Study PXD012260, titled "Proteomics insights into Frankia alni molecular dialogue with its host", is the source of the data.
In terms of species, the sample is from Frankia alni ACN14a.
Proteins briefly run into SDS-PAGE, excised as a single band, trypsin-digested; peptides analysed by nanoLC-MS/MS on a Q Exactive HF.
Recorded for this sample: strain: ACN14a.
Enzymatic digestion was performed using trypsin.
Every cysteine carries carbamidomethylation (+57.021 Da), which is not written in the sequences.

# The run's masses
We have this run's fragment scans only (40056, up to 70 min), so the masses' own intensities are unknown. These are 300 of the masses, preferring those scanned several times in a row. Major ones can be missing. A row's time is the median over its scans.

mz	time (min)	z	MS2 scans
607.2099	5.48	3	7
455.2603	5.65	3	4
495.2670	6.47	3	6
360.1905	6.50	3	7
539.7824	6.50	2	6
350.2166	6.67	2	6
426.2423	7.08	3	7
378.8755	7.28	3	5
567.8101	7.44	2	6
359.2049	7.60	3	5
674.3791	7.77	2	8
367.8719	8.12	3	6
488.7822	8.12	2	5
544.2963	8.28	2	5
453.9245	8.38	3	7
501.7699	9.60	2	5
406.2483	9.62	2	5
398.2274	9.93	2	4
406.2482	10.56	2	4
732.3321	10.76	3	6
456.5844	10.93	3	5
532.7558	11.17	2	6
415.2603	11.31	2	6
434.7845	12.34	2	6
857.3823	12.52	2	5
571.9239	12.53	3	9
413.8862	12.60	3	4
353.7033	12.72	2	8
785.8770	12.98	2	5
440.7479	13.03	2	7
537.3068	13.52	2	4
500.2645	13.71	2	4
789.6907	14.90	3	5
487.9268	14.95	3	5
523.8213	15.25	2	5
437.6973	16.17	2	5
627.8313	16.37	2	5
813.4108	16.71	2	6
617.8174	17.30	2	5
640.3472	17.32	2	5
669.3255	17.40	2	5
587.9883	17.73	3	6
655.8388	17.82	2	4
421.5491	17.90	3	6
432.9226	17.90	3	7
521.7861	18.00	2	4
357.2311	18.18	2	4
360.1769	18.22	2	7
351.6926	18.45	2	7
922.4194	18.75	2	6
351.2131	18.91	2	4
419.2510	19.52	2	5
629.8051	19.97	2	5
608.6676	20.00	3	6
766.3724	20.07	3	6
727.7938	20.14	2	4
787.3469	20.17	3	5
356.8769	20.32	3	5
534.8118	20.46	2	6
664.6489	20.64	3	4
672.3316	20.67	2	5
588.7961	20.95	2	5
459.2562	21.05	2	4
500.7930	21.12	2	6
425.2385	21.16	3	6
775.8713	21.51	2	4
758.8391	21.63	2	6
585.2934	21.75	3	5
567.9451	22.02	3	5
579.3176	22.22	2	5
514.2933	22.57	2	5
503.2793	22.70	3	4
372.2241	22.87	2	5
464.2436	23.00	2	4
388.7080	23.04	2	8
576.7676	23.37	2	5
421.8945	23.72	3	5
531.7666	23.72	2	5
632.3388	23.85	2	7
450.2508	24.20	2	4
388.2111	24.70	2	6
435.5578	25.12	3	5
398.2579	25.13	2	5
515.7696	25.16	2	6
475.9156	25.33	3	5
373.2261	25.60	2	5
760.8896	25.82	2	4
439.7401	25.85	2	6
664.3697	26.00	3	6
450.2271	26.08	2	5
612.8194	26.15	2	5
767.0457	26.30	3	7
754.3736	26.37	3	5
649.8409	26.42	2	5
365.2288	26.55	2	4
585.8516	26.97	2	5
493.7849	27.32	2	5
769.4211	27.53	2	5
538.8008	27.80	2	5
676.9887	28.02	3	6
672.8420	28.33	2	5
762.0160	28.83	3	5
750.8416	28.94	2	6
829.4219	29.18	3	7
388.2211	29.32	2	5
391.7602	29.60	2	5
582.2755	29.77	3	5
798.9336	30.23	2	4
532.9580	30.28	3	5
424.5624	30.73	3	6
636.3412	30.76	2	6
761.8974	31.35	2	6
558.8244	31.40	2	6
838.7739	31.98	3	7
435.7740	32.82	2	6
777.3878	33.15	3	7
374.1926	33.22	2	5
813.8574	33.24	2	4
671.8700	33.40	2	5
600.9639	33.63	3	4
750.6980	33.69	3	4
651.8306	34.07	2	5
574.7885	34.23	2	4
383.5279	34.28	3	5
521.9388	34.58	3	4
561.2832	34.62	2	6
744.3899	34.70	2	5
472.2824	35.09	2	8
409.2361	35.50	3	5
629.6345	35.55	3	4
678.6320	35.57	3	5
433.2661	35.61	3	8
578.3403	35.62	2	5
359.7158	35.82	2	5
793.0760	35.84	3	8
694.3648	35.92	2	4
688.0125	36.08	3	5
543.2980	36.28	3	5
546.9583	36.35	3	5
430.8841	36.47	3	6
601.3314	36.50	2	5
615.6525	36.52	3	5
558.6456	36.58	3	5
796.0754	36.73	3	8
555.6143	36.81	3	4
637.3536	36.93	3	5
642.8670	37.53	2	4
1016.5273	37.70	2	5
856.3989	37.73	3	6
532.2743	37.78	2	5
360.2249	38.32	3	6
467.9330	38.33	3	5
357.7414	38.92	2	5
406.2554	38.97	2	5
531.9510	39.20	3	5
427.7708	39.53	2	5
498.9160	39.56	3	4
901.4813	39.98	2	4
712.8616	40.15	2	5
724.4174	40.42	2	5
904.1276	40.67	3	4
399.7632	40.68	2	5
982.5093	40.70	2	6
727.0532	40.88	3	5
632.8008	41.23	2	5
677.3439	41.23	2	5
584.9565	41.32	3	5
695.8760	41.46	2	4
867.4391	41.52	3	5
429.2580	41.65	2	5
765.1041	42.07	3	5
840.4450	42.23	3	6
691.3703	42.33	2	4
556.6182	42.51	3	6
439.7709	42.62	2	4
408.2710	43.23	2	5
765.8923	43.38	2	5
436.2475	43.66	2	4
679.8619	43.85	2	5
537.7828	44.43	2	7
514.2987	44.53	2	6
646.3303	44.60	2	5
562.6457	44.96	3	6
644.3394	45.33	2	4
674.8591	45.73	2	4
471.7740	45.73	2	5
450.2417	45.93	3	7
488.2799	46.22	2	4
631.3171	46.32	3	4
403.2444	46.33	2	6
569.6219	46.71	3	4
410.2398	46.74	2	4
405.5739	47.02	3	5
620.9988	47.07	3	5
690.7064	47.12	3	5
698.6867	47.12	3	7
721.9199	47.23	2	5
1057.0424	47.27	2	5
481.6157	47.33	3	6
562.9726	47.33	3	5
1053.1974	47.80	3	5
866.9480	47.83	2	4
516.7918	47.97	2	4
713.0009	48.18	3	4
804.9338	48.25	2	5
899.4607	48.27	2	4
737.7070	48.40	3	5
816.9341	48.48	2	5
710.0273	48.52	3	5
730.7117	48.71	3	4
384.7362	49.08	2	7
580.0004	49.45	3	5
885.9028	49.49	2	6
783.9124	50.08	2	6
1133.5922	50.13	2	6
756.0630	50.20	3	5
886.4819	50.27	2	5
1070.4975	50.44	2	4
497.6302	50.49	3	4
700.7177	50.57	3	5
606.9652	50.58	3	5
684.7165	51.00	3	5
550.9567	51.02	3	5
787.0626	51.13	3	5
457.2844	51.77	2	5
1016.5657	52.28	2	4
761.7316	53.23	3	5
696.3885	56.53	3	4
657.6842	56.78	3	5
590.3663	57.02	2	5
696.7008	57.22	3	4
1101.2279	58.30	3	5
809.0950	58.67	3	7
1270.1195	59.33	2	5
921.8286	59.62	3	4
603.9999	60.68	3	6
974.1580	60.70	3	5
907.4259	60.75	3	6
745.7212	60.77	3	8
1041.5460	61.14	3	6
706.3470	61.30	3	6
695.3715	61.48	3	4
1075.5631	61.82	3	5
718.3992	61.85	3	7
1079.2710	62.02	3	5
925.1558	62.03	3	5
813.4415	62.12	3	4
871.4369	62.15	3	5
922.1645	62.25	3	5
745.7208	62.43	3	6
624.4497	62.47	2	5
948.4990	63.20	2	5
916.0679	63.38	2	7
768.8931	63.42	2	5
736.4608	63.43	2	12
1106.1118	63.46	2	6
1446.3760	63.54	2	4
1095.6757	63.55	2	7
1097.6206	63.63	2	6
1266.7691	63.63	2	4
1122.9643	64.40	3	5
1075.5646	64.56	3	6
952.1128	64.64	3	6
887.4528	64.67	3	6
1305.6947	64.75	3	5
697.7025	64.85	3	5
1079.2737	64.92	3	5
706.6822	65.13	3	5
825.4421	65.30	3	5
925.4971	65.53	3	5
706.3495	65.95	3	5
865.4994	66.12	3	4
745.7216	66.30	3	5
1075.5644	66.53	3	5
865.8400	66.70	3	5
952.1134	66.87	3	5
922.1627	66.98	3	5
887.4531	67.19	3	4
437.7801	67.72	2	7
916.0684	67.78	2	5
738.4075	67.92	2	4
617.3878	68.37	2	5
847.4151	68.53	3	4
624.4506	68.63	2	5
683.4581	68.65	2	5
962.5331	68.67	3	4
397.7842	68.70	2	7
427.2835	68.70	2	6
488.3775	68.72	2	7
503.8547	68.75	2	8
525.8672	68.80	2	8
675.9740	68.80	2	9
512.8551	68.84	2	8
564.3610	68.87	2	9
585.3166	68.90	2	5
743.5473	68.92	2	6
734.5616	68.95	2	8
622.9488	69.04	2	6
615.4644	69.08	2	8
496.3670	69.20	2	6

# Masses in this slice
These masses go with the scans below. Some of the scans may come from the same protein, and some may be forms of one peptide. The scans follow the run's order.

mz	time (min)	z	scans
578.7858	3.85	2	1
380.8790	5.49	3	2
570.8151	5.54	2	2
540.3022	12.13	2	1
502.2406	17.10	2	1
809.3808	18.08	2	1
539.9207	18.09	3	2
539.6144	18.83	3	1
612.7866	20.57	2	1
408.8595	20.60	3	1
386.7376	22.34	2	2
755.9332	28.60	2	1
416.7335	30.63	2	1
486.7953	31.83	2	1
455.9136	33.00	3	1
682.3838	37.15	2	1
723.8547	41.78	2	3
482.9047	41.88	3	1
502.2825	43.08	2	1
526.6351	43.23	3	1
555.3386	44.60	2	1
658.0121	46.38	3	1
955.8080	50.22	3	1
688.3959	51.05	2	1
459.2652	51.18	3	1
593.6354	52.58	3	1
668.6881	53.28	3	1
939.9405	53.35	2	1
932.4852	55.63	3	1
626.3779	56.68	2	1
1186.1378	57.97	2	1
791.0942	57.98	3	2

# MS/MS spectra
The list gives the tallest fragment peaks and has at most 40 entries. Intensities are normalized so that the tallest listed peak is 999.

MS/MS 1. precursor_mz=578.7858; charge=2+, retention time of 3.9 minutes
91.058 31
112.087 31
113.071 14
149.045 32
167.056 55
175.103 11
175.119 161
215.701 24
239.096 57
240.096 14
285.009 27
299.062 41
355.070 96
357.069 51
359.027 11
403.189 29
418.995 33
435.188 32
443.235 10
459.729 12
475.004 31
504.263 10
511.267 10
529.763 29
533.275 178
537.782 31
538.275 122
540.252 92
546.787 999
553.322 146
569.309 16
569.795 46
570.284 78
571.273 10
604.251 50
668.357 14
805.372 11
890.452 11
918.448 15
Fragment matches:
112.087	imm R-NH3
175.119	y1
435.188	b7^2+
540.252	b5-CH4SO
546.787	prec-CH4SO^2+
553.322	y4
604.251	b5
805.372	b7-CH4SO
Rank 1: M[Oxidation]ANRDHQIR, 99%

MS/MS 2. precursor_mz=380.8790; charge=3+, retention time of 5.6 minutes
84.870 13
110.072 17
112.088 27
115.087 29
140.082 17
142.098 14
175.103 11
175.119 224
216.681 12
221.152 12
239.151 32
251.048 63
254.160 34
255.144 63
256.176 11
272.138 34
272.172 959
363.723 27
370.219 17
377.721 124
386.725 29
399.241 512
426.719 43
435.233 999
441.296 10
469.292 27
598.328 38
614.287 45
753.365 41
Fragment matches:
112.088	imm R-NH3
175.119	y1
239.151	b2-NH3
254.160	y2-H2O
255.144	y2-NH3
256.176	b2
272.172	y2
370.219	b3
377.721	b6^2+
426.719	b7-NH3^2+
435.233	b7^2+
441.296	a4
469.292	b4
598.328	b5
Rank 1: VRNVERDPR, 99%

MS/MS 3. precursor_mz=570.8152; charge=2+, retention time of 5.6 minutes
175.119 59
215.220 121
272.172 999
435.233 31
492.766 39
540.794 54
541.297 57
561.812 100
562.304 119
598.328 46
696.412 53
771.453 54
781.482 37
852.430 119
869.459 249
The same neutral mass as scan 2, in a different charge state and at about the same time. Recurring here: that scan's b5, b7^2+, y1 and y2.
Fragment matches:
175.119	y1
272.172	y2
435.233	b7^2+
561.812	prec-H2O^2+
562.304	prec-NH3^2+
598.328	b5
852.430	b7-NH3
869.459	b7
Rank 1: VRNVERDPR, 90%

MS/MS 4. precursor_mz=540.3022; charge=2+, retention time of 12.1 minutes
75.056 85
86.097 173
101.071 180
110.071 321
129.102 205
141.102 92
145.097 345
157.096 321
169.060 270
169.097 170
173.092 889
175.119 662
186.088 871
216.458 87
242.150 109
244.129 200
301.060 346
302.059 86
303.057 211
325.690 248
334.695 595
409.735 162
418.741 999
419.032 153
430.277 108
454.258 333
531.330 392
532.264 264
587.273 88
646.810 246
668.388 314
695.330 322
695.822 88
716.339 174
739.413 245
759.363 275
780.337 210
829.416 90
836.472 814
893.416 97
Fragment matches:
86.097	imm L/I
110.071	imm H
141.102	int(AP-CO)
145.097	a2
169.097	int(AP)
173.092	b2
175.119	y1
244.129	b3
325.690	y6-H2O^2+
334.695	y6^2+
409.735	y8-H2O^2+
418.741	y8^2+
430.277	y4
454.258	y9^2+
531.330	y5
668.388	y6
836.472	y8
Rank 1: TAAPAHTAAIR, 99%

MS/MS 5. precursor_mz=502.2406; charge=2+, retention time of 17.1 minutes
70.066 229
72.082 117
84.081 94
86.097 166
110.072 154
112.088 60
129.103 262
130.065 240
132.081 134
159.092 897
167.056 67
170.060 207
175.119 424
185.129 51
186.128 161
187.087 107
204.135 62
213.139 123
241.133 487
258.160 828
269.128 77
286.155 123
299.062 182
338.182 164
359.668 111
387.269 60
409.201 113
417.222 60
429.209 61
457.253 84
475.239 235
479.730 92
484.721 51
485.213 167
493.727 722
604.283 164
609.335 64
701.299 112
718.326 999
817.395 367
Fragment matches:
72.082	imm V
110.072	imm H
112.088	imm R-NH3
159.092	imm W
175.119	y1
258.160	a2
286.155	b2
338.182	y2
359.668	y5^2+
409.201	y6^2+
475.239	y3
493.727	prec-NH3^2+
604.283	y4
701.299	y5-NH3
718.326	y5
817.395	y6
Rank 1: WVNEHYR, 99%

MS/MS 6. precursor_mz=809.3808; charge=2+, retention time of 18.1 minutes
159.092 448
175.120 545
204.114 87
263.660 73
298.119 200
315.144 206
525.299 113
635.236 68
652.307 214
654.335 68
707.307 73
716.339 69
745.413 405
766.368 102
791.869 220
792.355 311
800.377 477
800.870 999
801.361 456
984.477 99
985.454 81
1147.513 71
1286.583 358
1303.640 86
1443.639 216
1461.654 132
Fragment matches:
159.092	imm W
175.120	y1
298.119	b2-NH3
315.144	b2
525.299	y4
652.307	y11^2+
654.335	y5
716.339	y12^2+
766.368	y6-NH3
800.377	prec-H2O^2+
800.870	prec-NH3^2+
984.477	y8-NH3
1286.583	y11-NH3
1443.639	b12
Rank 1: WQSSQAFEEGHRR, 90%

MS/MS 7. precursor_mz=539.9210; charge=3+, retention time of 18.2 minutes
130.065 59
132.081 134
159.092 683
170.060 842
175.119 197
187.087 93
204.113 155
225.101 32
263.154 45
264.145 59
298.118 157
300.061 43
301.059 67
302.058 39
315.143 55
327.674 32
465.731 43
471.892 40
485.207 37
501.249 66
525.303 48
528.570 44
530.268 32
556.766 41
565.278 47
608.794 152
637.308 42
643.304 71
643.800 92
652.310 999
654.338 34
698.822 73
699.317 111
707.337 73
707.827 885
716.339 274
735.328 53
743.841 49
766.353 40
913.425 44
Same neutral mass as scan 6, at another charge and at about the same time. Shared peaks include that scan's b2, y1, y4, y5, y11^2+ and y12^2+.
Fragment matches:
159.092	imm W
175.119	y1
263.154	y4^2+
298.118	b2-NH3
315.143	b2
327.674	y5^2+
465.731	y7^2+
501.249	y8^2+
525.303	y4
556.766	y9-NH3^2+
565.278	y9^2+
608.794	y10^2+
643.304	y11-H2O^2+
643.800	y11-NH3^2+
652.310	y11^2+
654.338	y5
707.337	y12-H2O^2+
707.827	y12-NH3^2+
716.339	y12^2+
766.353	y6-NH3
913.425	y7-NH3
Rank 1: WQSSQAFEEGHRR, 99%

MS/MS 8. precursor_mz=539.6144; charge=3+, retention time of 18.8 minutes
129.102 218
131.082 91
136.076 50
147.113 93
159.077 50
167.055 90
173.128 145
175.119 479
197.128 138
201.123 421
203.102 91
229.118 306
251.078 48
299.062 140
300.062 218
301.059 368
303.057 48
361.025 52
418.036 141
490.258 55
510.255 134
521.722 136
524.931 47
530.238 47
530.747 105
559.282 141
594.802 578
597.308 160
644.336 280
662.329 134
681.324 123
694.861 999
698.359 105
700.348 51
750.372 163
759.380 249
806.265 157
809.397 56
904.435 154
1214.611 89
Fragment matches:
175.119	y1
201.123	a2
229.118	b2
490.258	y4
559.282	y10^2+
594.802	y11^2+
644.336	y12^2+
694.861	y13^2+
750.372	y14-H2O^2+
759.380	y14^2+
904.435	y8
Rank 1: VETVAGRPSTETVDR, 99%

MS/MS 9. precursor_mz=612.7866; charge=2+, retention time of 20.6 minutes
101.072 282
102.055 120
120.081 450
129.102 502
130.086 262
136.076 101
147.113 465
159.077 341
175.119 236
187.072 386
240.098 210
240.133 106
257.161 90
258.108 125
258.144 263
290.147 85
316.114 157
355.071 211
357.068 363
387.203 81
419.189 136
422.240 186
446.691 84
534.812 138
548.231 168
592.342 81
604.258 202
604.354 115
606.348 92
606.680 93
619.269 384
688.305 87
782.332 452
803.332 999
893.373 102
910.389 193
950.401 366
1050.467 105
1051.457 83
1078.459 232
Fragment matches:
101.072	imm Q
102.055	imm E
120.081	imm F
129.102	y1-H2O
130.086	y1-NH3
147.113	y1
257.161	y2-H2O
258.144	y2-NH3
422.240	y3
688.305	b5
803.332	b6
950.401	b7
1050.467	a8
1078.459	b8
Rank 1: WRSEEDFQK, 99%
Looks chimeric with: DAEQYAEEDR (2+), giving y1 175.119, b2 187.072, y2 290.147, b3 316.114, y3 419.189, y4 548.231, y5 619.269, y6 782.332, y7 910.389

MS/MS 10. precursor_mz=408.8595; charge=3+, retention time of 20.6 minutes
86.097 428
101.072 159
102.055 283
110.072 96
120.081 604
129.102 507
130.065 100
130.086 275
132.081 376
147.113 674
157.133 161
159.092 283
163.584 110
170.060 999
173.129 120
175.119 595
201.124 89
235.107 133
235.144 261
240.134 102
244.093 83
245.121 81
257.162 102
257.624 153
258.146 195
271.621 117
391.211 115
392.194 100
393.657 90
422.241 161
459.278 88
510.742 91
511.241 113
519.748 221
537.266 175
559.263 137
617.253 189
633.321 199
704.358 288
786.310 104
Fragment matches:
101.072	imm Q
102.055	imm E
120.081	imm F
129.102	y1-H2O
130.086	y1-NH3
147.113	y1
159.092	imm W
163.584	b2-NH3^2+
257.162	y2-H2O
258.146	y2-NH3
271.621	b4-NH3^2+
393.657	b6-NH3^2+
422.241	y3
510.742	y8-H2O^2+
511.241	y8-H2O^2+ M+1
519.748	y8^2+
537.266	y4
559.263	b4
786.310	b6-NH3
Rank 1: WRSEEDFQK, 99%

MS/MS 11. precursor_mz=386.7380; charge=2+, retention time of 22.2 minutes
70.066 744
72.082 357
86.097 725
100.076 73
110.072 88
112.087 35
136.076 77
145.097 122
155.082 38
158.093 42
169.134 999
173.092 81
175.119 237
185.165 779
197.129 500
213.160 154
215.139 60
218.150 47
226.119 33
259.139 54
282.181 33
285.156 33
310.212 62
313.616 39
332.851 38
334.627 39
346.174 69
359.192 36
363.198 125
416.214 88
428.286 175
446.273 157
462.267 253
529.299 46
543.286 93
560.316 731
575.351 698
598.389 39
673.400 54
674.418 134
Fragment matches:
72.082	imm V
86.097	imm L/I
112.087	imm R-NH3
158.093	y1-NH3
175.119	y1
185.165	a2
197.129	int(LT-H2O)
213.160	b2
215.139	int(LT)
259.139	y2-NH3
285.156	int(ING)
446.273	y4
543.286	y5-NH3
560.316	y5
673.400	y6
Rank 1: VINGLTR, 99%

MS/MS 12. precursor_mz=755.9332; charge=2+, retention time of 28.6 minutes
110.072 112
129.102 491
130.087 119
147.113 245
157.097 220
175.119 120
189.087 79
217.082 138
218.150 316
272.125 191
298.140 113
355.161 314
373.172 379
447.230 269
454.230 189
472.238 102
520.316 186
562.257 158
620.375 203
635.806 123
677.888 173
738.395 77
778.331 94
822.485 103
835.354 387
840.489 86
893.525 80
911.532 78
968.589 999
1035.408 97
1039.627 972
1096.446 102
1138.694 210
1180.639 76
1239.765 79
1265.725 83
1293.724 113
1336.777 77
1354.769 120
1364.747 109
Fragment matches:
129.102	a2
130.087	y1-NH3
147.113	y1
157.097	b2
189.087	int(ST)
217.082	int(DT)
218.150	y2
272.125	b3
355.161	b4-H2O
373.172	b4
454.230	b5-H2O
472.238	b5
520.316	y10^2+
620.375	y12^2+
677.888	y13^2+
968.589	y9
1039.627	y10
1138.694	y11
1180.639	b12
1265.725	a13
1293.724	b13
1354.769	y13
1364.747	b14
Rank 1: GVDTVAPVRPSTIAK, 99%

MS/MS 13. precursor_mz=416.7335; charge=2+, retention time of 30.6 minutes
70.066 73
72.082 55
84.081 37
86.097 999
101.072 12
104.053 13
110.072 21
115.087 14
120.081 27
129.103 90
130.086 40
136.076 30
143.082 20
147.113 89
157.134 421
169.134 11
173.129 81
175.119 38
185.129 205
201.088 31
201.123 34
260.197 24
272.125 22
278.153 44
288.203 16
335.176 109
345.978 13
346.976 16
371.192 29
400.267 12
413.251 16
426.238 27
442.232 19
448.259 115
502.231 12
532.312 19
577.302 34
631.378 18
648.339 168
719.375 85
Fragment matches:
84.081	imm K-NH3
86.097	imm L/I
104.053	imm M
115.087	int(AA-CO)
129.103	y1-H2O
130.086	y1-NH3
143.082	int(AA)
147.113	y1
157.134	a2
185.129	b2
201.088	int(AE)
272.125	int(AAE)
278.153	y2
335.176	y3
371.192	int(AELG)
448.259	y4
577.302	y5
648.339	y6
719.375	y7
Rank 1: LAAELGMK, 99%

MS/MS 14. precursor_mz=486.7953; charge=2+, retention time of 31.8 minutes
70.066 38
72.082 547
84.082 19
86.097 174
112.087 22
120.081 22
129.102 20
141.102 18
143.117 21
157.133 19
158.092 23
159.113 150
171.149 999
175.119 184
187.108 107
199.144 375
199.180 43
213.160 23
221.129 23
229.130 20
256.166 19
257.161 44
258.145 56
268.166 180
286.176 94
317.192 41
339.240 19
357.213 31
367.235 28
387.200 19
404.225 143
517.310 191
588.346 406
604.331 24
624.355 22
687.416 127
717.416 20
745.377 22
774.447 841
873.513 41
Fragment matches:
72.082	imm V
86.097	imm L/I
112.087	imm R-NH3
158.092	y1-NH3
159.113	int(VS-CO)
171.149	a2
175.119	y1
187.108	int(VS)
199.144	b2
229.130	y2-NH3
258.145	int(SVA)
268.166	b3-H2O
286.176	b3
317.192	y3
357.213	int(VSVA)
367.235	b4-H2O
387.200	y4-NH3
404.225	y4
517.310	y5
588.346	y6
687.416	y7
774.447	y8
873.513	y9
Rank 1: VVSVALSAAR, 99%

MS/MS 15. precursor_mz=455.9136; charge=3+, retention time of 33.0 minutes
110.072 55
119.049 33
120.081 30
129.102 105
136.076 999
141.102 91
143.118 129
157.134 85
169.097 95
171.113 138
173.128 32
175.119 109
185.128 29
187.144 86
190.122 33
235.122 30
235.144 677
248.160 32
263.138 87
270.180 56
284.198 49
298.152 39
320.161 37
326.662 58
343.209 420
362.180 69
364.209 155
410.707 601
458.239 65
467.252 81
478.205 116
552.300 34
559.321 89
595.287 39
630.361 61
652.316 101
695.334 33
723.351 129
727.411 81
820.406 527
Fragment matches:
110.072	imm H
136.076	imm Y
141.102	int(PA-CO)
143.118	int(GL-CO)
169.097	int(PA)
171.113	int(GL)
175.119	y1
235.144	a2
263.138	b2
270.180	int(VGL)
284.198	int(GLL)
298.152	y5^2+
320.161	b3
326.662	y6^2+
343.209	y3
362.180	y7^2+
410.707	y8^2+
458.239	y4
467.252	y9^2+
478.205	int(PAGHD)
552.300	y11^2+
595.287	y5
652.316	y6
723.351	y7
820.406	y8
Rank 1: YVGLLPAGHDPAR, 99%

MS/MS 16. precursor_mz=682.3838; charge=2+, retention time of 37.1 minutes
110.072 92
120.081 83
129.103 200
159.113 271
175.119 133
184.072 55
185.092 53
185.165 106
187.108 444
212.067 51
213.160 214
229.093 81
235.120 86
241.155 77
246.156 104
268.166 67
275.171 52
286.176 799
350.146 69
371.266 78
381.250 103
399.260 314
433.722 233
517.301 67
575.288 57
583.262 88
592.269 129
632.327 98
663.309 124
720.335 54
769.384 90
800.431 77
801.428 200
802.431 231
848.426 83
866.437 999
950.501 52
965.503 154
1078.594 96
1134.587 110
Fragment matches:
110.072	imm H
129.103	y1-H2O
159.113	a2
185.165	int(VL-CO)
187.108	b2
213.160	int(VL)
235.120	int(PH)
268.166	b3-H2O
275.171	y3
286.176	b3
350.146	int(PHD)
371.266	a4
381.250	b4-H2O
399.260	b4
433.722	y8^2+
517.301	y5
592.269	int(PHDLE)
632.327	y6
663.309	int(PHDLEA)
769.384	y7
848.426	y8-H2O
866.437	y8
965.503	y9
1078.594	y10
Rank 1: SVVLVPHDLEAGK, 99%

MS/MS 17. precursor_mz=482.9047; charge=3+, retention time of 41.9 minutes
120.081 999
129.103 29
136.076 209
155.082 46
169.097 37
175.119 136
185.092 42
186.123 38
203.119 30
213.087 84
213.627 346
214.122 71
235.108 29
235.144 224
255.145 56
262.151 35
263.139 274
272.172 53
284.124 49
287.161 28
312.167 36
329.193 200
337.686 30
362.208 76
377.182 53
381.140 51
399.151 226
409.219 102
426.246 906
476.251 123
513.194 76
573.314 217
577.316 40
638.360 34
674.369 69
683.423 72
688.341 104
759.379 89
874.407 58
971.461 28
Fragment matches:
120.081	imm F
136.076	imm Y
155.082	int(PG)
175.119	y1
185.092	int(PD-CO)
213.087	int(PD)
213.627	y4^2+
235.144	a2
255.145	y2-NH3
263.139	b2
272.172	y2
284.124	int(PDA)
287.161	y5^2+
312.167	y3-NH3
329.193	y3
362.208	b3
377.182	int(YVN)
399.151	int(PDAD)
409.219	y4-NH3
426.246	y4
476.251	b4
971.461	y9
Rank 1: VYVNPDADFPGPR, 99%

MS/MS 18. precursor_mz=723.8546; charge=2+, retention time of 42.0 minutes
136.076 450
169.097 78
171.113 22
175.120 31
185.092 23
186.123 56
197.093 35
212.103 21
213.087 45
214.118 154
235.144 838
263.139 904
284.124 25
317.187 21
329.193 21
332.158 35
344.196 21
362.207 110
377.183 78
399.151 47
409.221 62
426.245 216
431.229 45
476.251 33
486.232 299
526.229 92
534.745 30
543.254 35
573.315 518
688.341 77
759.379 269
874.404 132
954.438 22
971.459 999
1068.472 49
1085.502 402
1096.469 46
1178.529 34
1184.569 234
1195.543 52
Same neutral mass as scan 17, at another charge and at about the same time. Shared peaks include that scan's b2, b3, b4, y1, y3, y4 and y9.
Fragment matches:
136.076	imm Y
175.120	y1
185.092	int(PD-CO)
186.123	int(VN-CO)
212.103	int(NP)
213.087	int(PD)
214.118	int(VN)
235.144	a2
263.139	b2
284.124	int(PDA)
329.193	y3
344.196	b3-H2O
362.207	b3
377.183	int(YVN)
399.151	int(PDAD)
409.221	y4-NH3
426.245	y4
476.251	b4
486.232	y9^2+
534.745	y10-NH3^2+
543.254	y10^2+
954.438	y9-NH3
971.459	y9
1068.472	y10-NH3
1085.502	y10
1184.569	y11
Rank 1: VYVNPDADFPGPR, 99%

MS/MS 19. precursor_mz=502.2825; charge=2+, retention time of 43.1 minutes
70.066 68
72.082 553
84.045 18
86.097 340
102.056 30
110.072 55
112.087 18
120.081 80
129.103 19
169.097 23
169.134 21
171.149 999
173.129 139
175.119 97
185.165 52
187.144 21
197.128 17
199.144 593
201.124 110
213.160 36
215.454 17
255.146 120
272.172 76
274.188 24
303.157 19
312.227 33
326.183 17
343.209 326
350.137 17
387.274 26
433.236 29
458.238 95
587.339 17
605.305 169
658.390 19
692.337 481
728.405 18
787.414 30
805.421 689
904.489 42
Fragment matches:
70.066	imm P
72.082	imm V
86.097	imm L/I
112.087	imm R-NH3
120.081	imm F
169.097	int(AP)
171.149	a2
173.129	int(LS-CO)
175.119	y1
185.165	int(VL-CO)
199.144	b2
201.124	int(LS)
213.160	int(VL)
255.146	y2-NH3
272.172	y2
303.157	y5^2+
312.227	b3
326.183	y3-NH3
343.209	y3
350.137	int(SFD)
458.238	y4
605.305	y5
692.337	y6
787.414	y7-H2O
805.421	y7
904.489	y8
Rank 1: VVLSFDAPR, 99%

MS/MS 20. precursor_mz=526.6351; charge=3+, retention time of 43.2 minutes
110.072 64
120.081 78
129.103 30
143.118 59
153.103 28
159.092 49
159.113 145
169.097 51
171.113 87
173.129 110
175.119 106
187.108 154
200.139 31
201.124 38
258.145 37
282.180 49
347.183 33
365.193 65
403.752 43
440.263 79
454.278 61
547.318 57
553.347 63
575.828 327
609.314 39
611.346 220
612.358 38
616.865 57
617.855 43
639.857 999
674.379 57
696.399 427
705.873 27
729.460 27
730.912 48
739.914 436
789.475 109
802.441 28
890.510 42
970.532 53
Fragment matches:
143.118	int(LG-CO)
159.092	imm W
159.113	a2
169.097	b2-H2O
171.113	int(LG)
173.129	int(SL-CO)
175.119	y1
187.108	b2
201.124	int(SL)
258.145	int(SLG)
282.180	b3-H2O
403.752	y7^2+
440.263	y4
454.278	y8^2+
547.318	y9^2+
575.828	y10^2+
611.346	y11^2+
639.857	y12^2+
696.399	y13^2+
730.912	y14-H2O^2+
739.914	y14^2+
789.475	y7-NH3
Rank 1: VSLGAGWTPLRPAPR, 99%

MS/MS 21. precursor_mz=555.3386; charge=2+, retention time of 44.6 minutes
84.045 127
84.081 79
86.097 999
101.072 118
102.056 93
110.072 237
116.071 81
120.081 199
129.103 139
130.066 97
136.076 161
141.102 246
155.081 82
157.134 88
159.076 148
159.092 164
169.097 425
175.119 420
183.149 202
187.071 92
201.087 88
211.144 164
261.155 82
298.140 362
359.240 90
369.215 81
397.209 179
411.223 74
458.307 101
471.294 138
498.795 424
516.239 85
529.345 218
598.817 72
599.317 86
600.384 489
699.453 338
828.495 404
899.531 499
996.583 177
Fragment matches:
84.045	imm E-H2O
86.097	imm L/I
102.056	imm E
141.102	int(PA-CO)
169.097	int(PA)
175.119	y1
183.149	a2
201.087	int(AE)
211.144	b2
298.140	int(PAE)
359.240	y3
397.209	int(PAEV)
411.223	b4
458.307	y4
498.795	y10^2+
529.345	y5
600.384	y6
699.453	y7
828.495	y8
899.531	y9
996.583	y10
Rank 1: IPAEVAAVALR, 99%

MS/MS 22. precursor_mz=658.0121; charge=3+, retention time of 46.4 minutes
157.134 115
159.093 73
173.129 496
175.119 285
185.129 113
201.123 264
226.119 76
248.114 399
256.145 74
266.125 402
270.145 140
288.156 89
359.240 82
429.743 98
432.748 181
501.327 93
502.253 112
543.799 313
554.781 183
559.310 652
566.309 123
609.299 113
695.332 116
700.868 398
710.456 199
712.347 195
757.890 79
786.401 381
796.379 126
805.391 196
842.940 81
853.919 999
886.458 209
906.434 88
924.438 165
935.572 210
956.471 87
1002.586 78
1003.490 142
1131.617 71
Fragment matches:
173.129	a2
175.119	y1
201.123	b2
270.145	b3-H2O
288.156	b3
501.327	y4
559.310	y10^2+
700.868	y13^2+
757.890	y14^2+
786.401	y15^2+
842.940	y16^2+
886.458	y17^2+
Rank 1: SLSIGNPADGPYALDVARR, 90%
Looks chimeric with: RLEVVLPAGLGATSTSSASR (3+), giving y7 695.332, b6 710.456, y8 796.379, y10 924.438, b9 935.572

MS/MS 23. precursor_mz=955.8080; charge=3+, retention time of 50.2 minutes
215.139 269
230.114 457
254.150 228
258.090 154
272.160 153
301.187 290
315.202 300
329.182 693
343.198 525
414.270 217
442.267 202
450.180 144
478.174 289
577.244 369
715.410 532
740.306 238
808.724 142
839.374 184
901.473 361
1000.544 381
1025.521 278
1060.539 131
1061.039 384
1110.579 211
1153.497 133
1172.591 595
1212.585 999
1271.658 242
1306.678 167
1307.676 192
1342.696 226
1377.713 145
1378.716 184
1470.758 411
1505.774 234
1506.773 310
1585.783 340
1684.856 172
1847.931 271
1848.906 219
Fragment matches:
215.139	b2
230.114	int(TGA)
254.150	b3-H2O
258.090	int(PC)
272.160	b3
315.202	a4
329.182	int(TGAV)
343.198	b4
414.270	a5
442.267	b5
478.174	int(PCGY)
577.244	int(PCGYV)
715.410	y6
740.306	int(PCGYVY)
901.473	y8
1000.544	y9
1172.591	y11
1212.585	y23^2+
1271.658	y12
1342.696	y13
1470.758	y15
1585.783	y16
1684.856	y17
Rank 1: ITGAVPCGYVYVDGAAVGDVGEPSLKDR, 99%

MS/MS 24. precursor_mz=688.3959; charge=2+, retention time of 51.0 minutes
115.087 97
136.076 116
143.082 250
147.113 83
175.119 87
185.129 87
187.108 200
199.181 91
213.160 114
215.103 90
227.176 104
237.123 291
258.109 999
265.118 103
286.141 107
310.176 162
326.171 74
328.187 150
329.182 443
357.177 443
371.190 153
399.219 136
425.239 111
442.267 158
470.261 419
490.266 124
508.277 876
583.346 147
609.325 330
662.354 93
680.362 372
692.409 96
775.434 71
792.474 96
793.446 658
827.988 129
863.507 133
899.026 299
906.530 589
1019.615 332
Fragment matches:
115.087	a2
136.076	imm Y
143.082	b2
147.113	y1
185.129	int(IA)
187.108	int(DV-CO)
199.181	int(LI-CO)
213.160	int(VL)
215.103	int(DV)
227.176	int(LI)
237.123	int(TY-CO)
258.109	b3
265.118	int(TY)
286.141	int(ADV)
310.176	y2
328.187	int(DVL)
329.182	a4
357.177	b4
371.190	int(ATPT)
442.267	a5
470.261	b5
490.266	y4-H2O
508.277	y4
583.346	b6
609.325	y5
662.354	y6-H2O
680.362	y6
775.434	y7-H2O
793.446	y7
906.530	y8
1019.615	y9
Rank 1: AADVLIIATPTYK, 99%

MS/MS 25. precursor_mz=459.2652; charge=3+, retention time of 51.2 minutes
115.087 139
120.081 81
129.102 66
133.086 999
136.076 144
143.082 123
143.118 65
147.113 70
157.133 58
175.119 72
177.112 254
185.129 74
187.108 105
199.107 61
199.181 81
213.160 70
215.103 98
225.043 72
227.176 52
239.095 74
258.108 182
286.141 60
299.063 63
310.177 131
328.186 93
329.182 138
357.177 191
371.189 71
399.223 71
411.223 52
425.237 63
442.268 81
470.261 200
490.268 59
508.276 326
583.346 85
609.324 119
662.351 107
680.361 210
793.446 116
The same neutral mass as scan 24, at another charge and at about the same time. Recurring here: scan 24's b5, b6, y1, y2, y4, y5, y6 and y7.
Fragment matches:
115.087	a2
129.102	y1-H2O
136.076	imm Y
143.082	b2
147.113	y1
157.133	int(IA-CO)
185.129	int(IA)
187.108	int(DV-CO)
199.107	int(TP)
199.181	int(LI-CO)
213.160	int(VL)
215.103	int(DV)
227.176	int(LI)
258.108	b3
286.141	int(ADV)
310.177	y2
328.186	int(DVL)
329.182	a4
357.177	b4
399.223	int(ADVL)
411.223	y3
442.268	a5
470.261	b5
490.268	y4-H2O
508.276	y4
583.346	b6
609.324	y5
662.351	y6-H2O
680.361	y6
793.446	y7
Rank 1: AADVLIIATPTYK, 99%

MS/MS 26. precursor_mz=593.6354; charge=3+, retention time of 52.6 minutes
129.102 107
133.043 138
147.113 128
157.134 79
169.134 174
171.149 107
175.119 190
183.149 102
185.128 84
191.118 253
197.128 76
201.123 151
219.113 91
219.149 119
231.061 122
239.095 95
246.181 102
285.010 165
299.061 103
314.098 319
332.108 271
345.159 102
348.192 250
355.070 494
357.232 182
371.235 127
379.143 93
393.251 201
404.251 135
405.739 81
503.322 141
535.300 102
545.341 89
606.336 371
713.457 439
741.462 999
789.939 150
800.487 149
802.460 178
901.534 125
Fragment matches:
133.043	imm C(cam)
175.119	y1
219.149	a2
535.300	y5
606.336	y6
802.460	y8
Rank 1: VFGAQAAGCNPVAAAFAR isolated at M+1, 60%

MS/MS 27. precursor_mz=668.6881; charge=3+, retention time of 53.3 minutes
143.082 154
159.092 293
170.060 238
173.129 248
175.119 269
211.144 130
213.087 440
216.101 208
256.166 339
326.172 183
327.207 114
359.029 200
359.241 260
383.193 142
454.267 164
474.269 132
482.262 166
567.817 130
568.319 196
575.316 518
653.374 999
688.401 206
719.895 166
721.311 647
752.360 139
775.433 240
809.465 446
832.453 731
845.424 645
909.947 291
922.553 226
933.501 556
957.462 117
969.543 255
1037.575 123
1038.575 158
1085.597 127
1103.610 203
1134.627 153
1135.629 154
Fragment matches: no ion series assigned
Rank 1: no confident match
Seems to contain ions of: SLPDLGVPNLGPR (2+), giving y1 175.119, y6 653.374, y8 809.465, y9 922.553, y10 1037.575, y11 1134.627

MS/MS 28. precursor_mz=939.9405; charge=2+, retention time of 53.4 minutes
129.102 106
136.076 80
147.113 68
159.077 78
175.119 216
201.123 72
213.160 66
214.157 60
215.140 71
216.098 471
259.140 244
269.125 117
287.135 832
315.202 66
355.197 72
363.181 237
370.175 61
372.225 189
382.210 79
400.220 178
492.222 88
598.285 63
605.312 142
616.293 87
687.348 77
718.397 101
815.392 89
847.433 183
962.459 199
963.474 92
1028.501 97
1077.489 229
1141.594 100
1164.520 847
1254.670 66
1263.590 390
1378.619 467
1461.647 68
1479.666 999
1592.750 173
Fragment matches:
159.077	b2
175.119	y1
215.140	int(IT)
216.098	b3
259.140	a4
269.125	b4-H2O
287.135	b4
363.181	y3
372.225	a5
382.210	b5-H2O
400.220	b5
492.222	y4
598.285	b7-H2O
605.312	y5
616.293	b7
718.397	y6
847.433	y7
962.459	y8
1077.489	y9
1164.520	y10
1263.590	y11
1378.619	y12
1461.647	y13-H2O
1479.666	y13
1592.750	y14
Rank 1: TGGAITDVSDDEILEGMR, 99%

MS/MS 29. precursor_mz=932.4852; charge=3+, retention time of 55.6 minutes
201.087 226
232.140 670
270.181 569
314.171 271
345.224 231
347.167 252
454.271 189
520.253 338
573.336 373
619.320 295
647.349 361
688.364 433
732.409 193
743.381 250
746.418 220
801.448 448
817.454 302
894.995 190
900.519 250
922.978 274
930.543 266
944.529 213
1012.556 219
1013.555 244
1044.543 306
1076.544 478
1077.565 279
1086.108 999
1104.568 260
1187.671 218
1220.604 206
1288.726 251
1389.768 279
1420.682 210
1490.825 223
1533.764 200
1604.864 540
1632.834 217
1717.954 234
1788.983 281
Fragment matches:
232.140	y2
314.171	b3
347.167	y3
520.253	int(PADHV)
573.336	y5
619.320	int(PADHVV)
688.364	y6
801.448	y7
900.519	y8
1104.568	y10
Rank 1: LAEATGVPADHVVLAEDGM[Oxidation]VIDLIDGR isolated at M+3, 90%

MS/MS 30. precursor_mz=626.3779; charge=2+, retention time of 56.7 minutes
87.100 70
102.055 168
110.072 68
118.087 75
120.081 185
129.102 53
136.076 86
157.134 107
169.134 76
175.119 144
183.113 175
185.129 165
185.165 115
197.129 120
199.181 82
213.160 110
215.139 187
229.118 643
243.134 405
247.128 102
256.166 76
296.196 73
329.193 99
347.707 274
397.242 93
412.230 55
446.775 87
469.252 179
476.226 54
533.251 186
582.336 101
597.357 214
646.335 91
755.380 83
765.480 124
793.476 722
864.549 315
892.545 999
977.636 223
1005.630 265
Fragment matches:
102.055	imm E
118.087	y1
169.134	int(VP-CO)
185.165	int(IV-CO)
197.129	int(VP)
213.160	int(IV)
215.139	int(LE-CO)
229.118	y2-H2O
243.134	int(LE)
247.128	y2
296.196	int(VPV)
347.707	b6^2+
397.242	b7^2+
446.775	b8^2+
597.357	b5
765.480	a7
793.476	b7
864.549	a8
892.545	b8
977.636	a9
1005.630	b9
Rank 1: RPMIVPVVLEV, 99%

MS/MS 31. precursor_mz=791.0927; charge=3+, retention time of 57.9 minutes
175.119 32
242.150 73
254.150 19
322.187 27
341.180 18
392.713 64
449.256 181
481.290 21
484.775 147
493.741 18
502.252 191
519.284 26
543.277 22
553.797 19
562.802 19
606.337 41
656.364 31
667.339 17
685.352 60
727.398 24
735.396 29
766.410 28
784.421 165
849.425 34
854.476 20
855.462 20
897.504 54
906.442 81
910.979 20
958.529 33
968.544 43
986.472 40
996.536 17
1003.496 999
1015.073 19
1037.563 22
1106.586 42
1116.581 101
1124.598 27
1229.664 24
Fragment matches:
175.119	y1
242.150	b2
322.187	y2
493.741	y9-NH3^2+
502.252	y9^2+
606.337	y5
667.339	b7-H2O
685.352	b7
766.410	b8-H2O
784.421	b8
849.425	y7
897.504	b9
906.442	y8
968.544	b10
986.472	y9-NH3
1003.496	y9
1037.563	b11-H2O
1116.581	y10
1124.598	b12-H2O
1229.664	y11
Rank 1: IQAGDTVVLASSLIPGNENAVFR, 99%

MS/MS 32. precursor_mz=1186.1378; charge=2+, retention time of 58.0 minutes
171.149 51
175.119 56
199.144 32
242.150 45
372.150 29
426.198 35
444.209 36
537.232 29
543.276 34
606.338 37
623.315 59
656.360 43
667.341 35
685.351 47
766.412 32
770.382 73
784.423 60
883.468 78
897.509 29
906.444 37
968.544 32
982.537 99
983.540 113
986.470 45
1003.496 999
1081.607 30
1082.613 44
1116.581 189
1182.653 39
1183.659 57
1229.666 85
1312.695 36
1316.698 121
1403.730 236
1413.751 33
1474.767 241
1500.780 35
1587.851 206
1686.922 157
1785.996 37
The same neutral mass as scan 31, at another charge and at about the same time. Shared peaks include scan 31's b9, b10, y1, y5, y8, y9, y10 and y11.
Fragment matches:
171.149	int(VV-CO)
175.119	y1
199.144	int(VV)
242.150	b2
372.150	int(QAGD)
606.338	y5
667.341	b7-H2O
685.351	b7
766.412	b8-H2O
784.423	b8
897.509	b9
906.444	y8
968.544	b10
986.470	y9-NH3
1003.496	y9
1116.581	y10
1229.666	y11
1316.698	y12
1403.730	y13
1474.767	y14
1587.851	y15
1686.922	y16
1785.996	y17
Rank 1: IQAGDTVVLASSLIPGNENAVFR, 99%

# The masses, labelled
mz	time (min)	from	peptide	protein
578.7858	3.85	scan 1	M[Oxidation]ANRDHQIR	rnj
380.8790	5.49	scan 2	VRNVERDPR	Oxidoreductase (Q0REW5)
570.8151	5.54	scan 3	VRNVERDPR	Oxidoreductase (Q0REW5)
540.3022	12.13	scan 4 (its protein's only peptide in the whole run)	TAAPAHTAAIR	GntR-family transcriptional regulator (Q0RF58) (rests on one peptide)
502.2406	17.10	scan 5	WVNEHYR	rnj
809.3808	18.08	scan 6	WQSSQAFEEGHRR	PE-PGRS family protein PE_PGRS54 (Q0RCY6)
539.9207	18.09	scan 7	WQSSQAFEEGHRR	PE-PGRS family protein PE_PGRS54 (Q0RCY6)
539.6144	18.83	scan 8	VETVAGRPSTETVDR	non-specific serine/threonine protein kinase (Q0REH1)
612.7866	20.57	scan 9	WRSEEDFQK	PE-PGRS family protein PE_PGRS54 (Q0RCY6)
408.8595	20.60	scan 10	WRSEEDFQK	PE-PGRS family protein PE_PGRS54 (Q0RCY6)
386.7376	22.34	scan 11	VINGLTR	rnj
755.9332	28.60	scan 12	GVDTVAPVRPSTIAK	thrC-like
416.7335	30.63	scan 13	LAAELGMK	thrC-like
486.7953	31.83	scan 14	VVSVALSAAR	thrC-like
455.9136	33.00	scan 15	YVGLLPAGHDPAR	thrC-like
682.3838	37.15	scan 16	SVVLVPHDLEAGK	thrC-like
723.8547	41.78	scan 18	VYVNPDADFPGPR	Oxidoreductase (Q0REW5)
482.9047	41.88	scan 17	VYVNPDADFPGPR	Oxidoreductase (Q0REW5)
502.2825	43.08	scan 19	VVLSFDAPR	Oxidoreductase (Q0REW5)
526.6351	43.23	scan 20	VSLGAGWTPLRPAPR	thrC-like
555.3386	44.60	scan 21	IPAEVAAVALR	non-specific serine/threonine protein kinase (Q0REH1)
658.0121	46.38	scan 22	SLSIGNPADGPYALDVARR	thrC-like
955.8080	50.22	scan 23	ITGAVPCGYVYVDGAAVGDVGEPSLKDR	rnj
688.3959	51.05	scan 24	AADVLIIATPTYK	FMN reductase (Sulfate starvation-induced protein 4) (SSI4) (Q0RSL3)
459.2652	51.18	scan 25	AADVLIIATPTYK	FMN reductase (Sulfate starvation-induced protein 4) (SSI4) (Q0RSL3)
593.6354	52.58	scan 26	VFGAQAAGCNPVAAAFAR isolated at M+1 (uncertain)	thrC-like, if the peptide is right
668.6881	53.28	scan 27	unknown	-
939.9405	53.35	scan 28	TGGAITDVSDDEILEGMR	thrC-like
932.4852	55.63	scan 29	LAEATGVPADHVVLAEDGM[Oxidation]VIDLIDGR isolated at M+3	rnj
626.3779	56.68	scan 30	RPMIVPVVLEV	rnj
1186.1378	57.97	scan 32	IQAGDTVVLASSLIPGNENAVFR	rnj
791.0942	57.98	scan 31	IQAGDTVVLASSLIPGNENAVFR	rnj

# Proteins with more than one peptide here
- Scans 1, 5, 11, 23, 29, 30, 31 and 32: 7 peptides of Ribonuclease J (rnj, Q0RDU7). These scans cover residues 321-359, 411-437, 440-467, 543-549 and 551-561 of its 561 residues.
- Scans 2, 3, 17, 18 and 19: 3 peptides of Oxidoreductase (FRAAL5356, Q0REW5). These scans cover residues 54-71 and 104-116 of its 139 residues.
- Scans 6, 7, 9 and 10: 2 peptides of PE-PGRS family protein PE_PGRS54 (FRAAL6064, Q0RCY6). These scans cover residues 90-111 of its 189 residues.
- Scans 8 and 21: 2 peptides of non-specific serine/threonine protein kinase (FRAAL5506, Q0REH1). These scans cover residues 235-245 and 531-545 of its 816 residues.
- Scans 12, 13, 14, 15, 16, 20, 22 and 28: 8 peptides of Threonine synthase (thrC-like, Q0RB65). These scans cover residues 78-90, 92-114, 133-142, 172-184 and 303-354 of its 430 residues. Scan 26 may belong here too.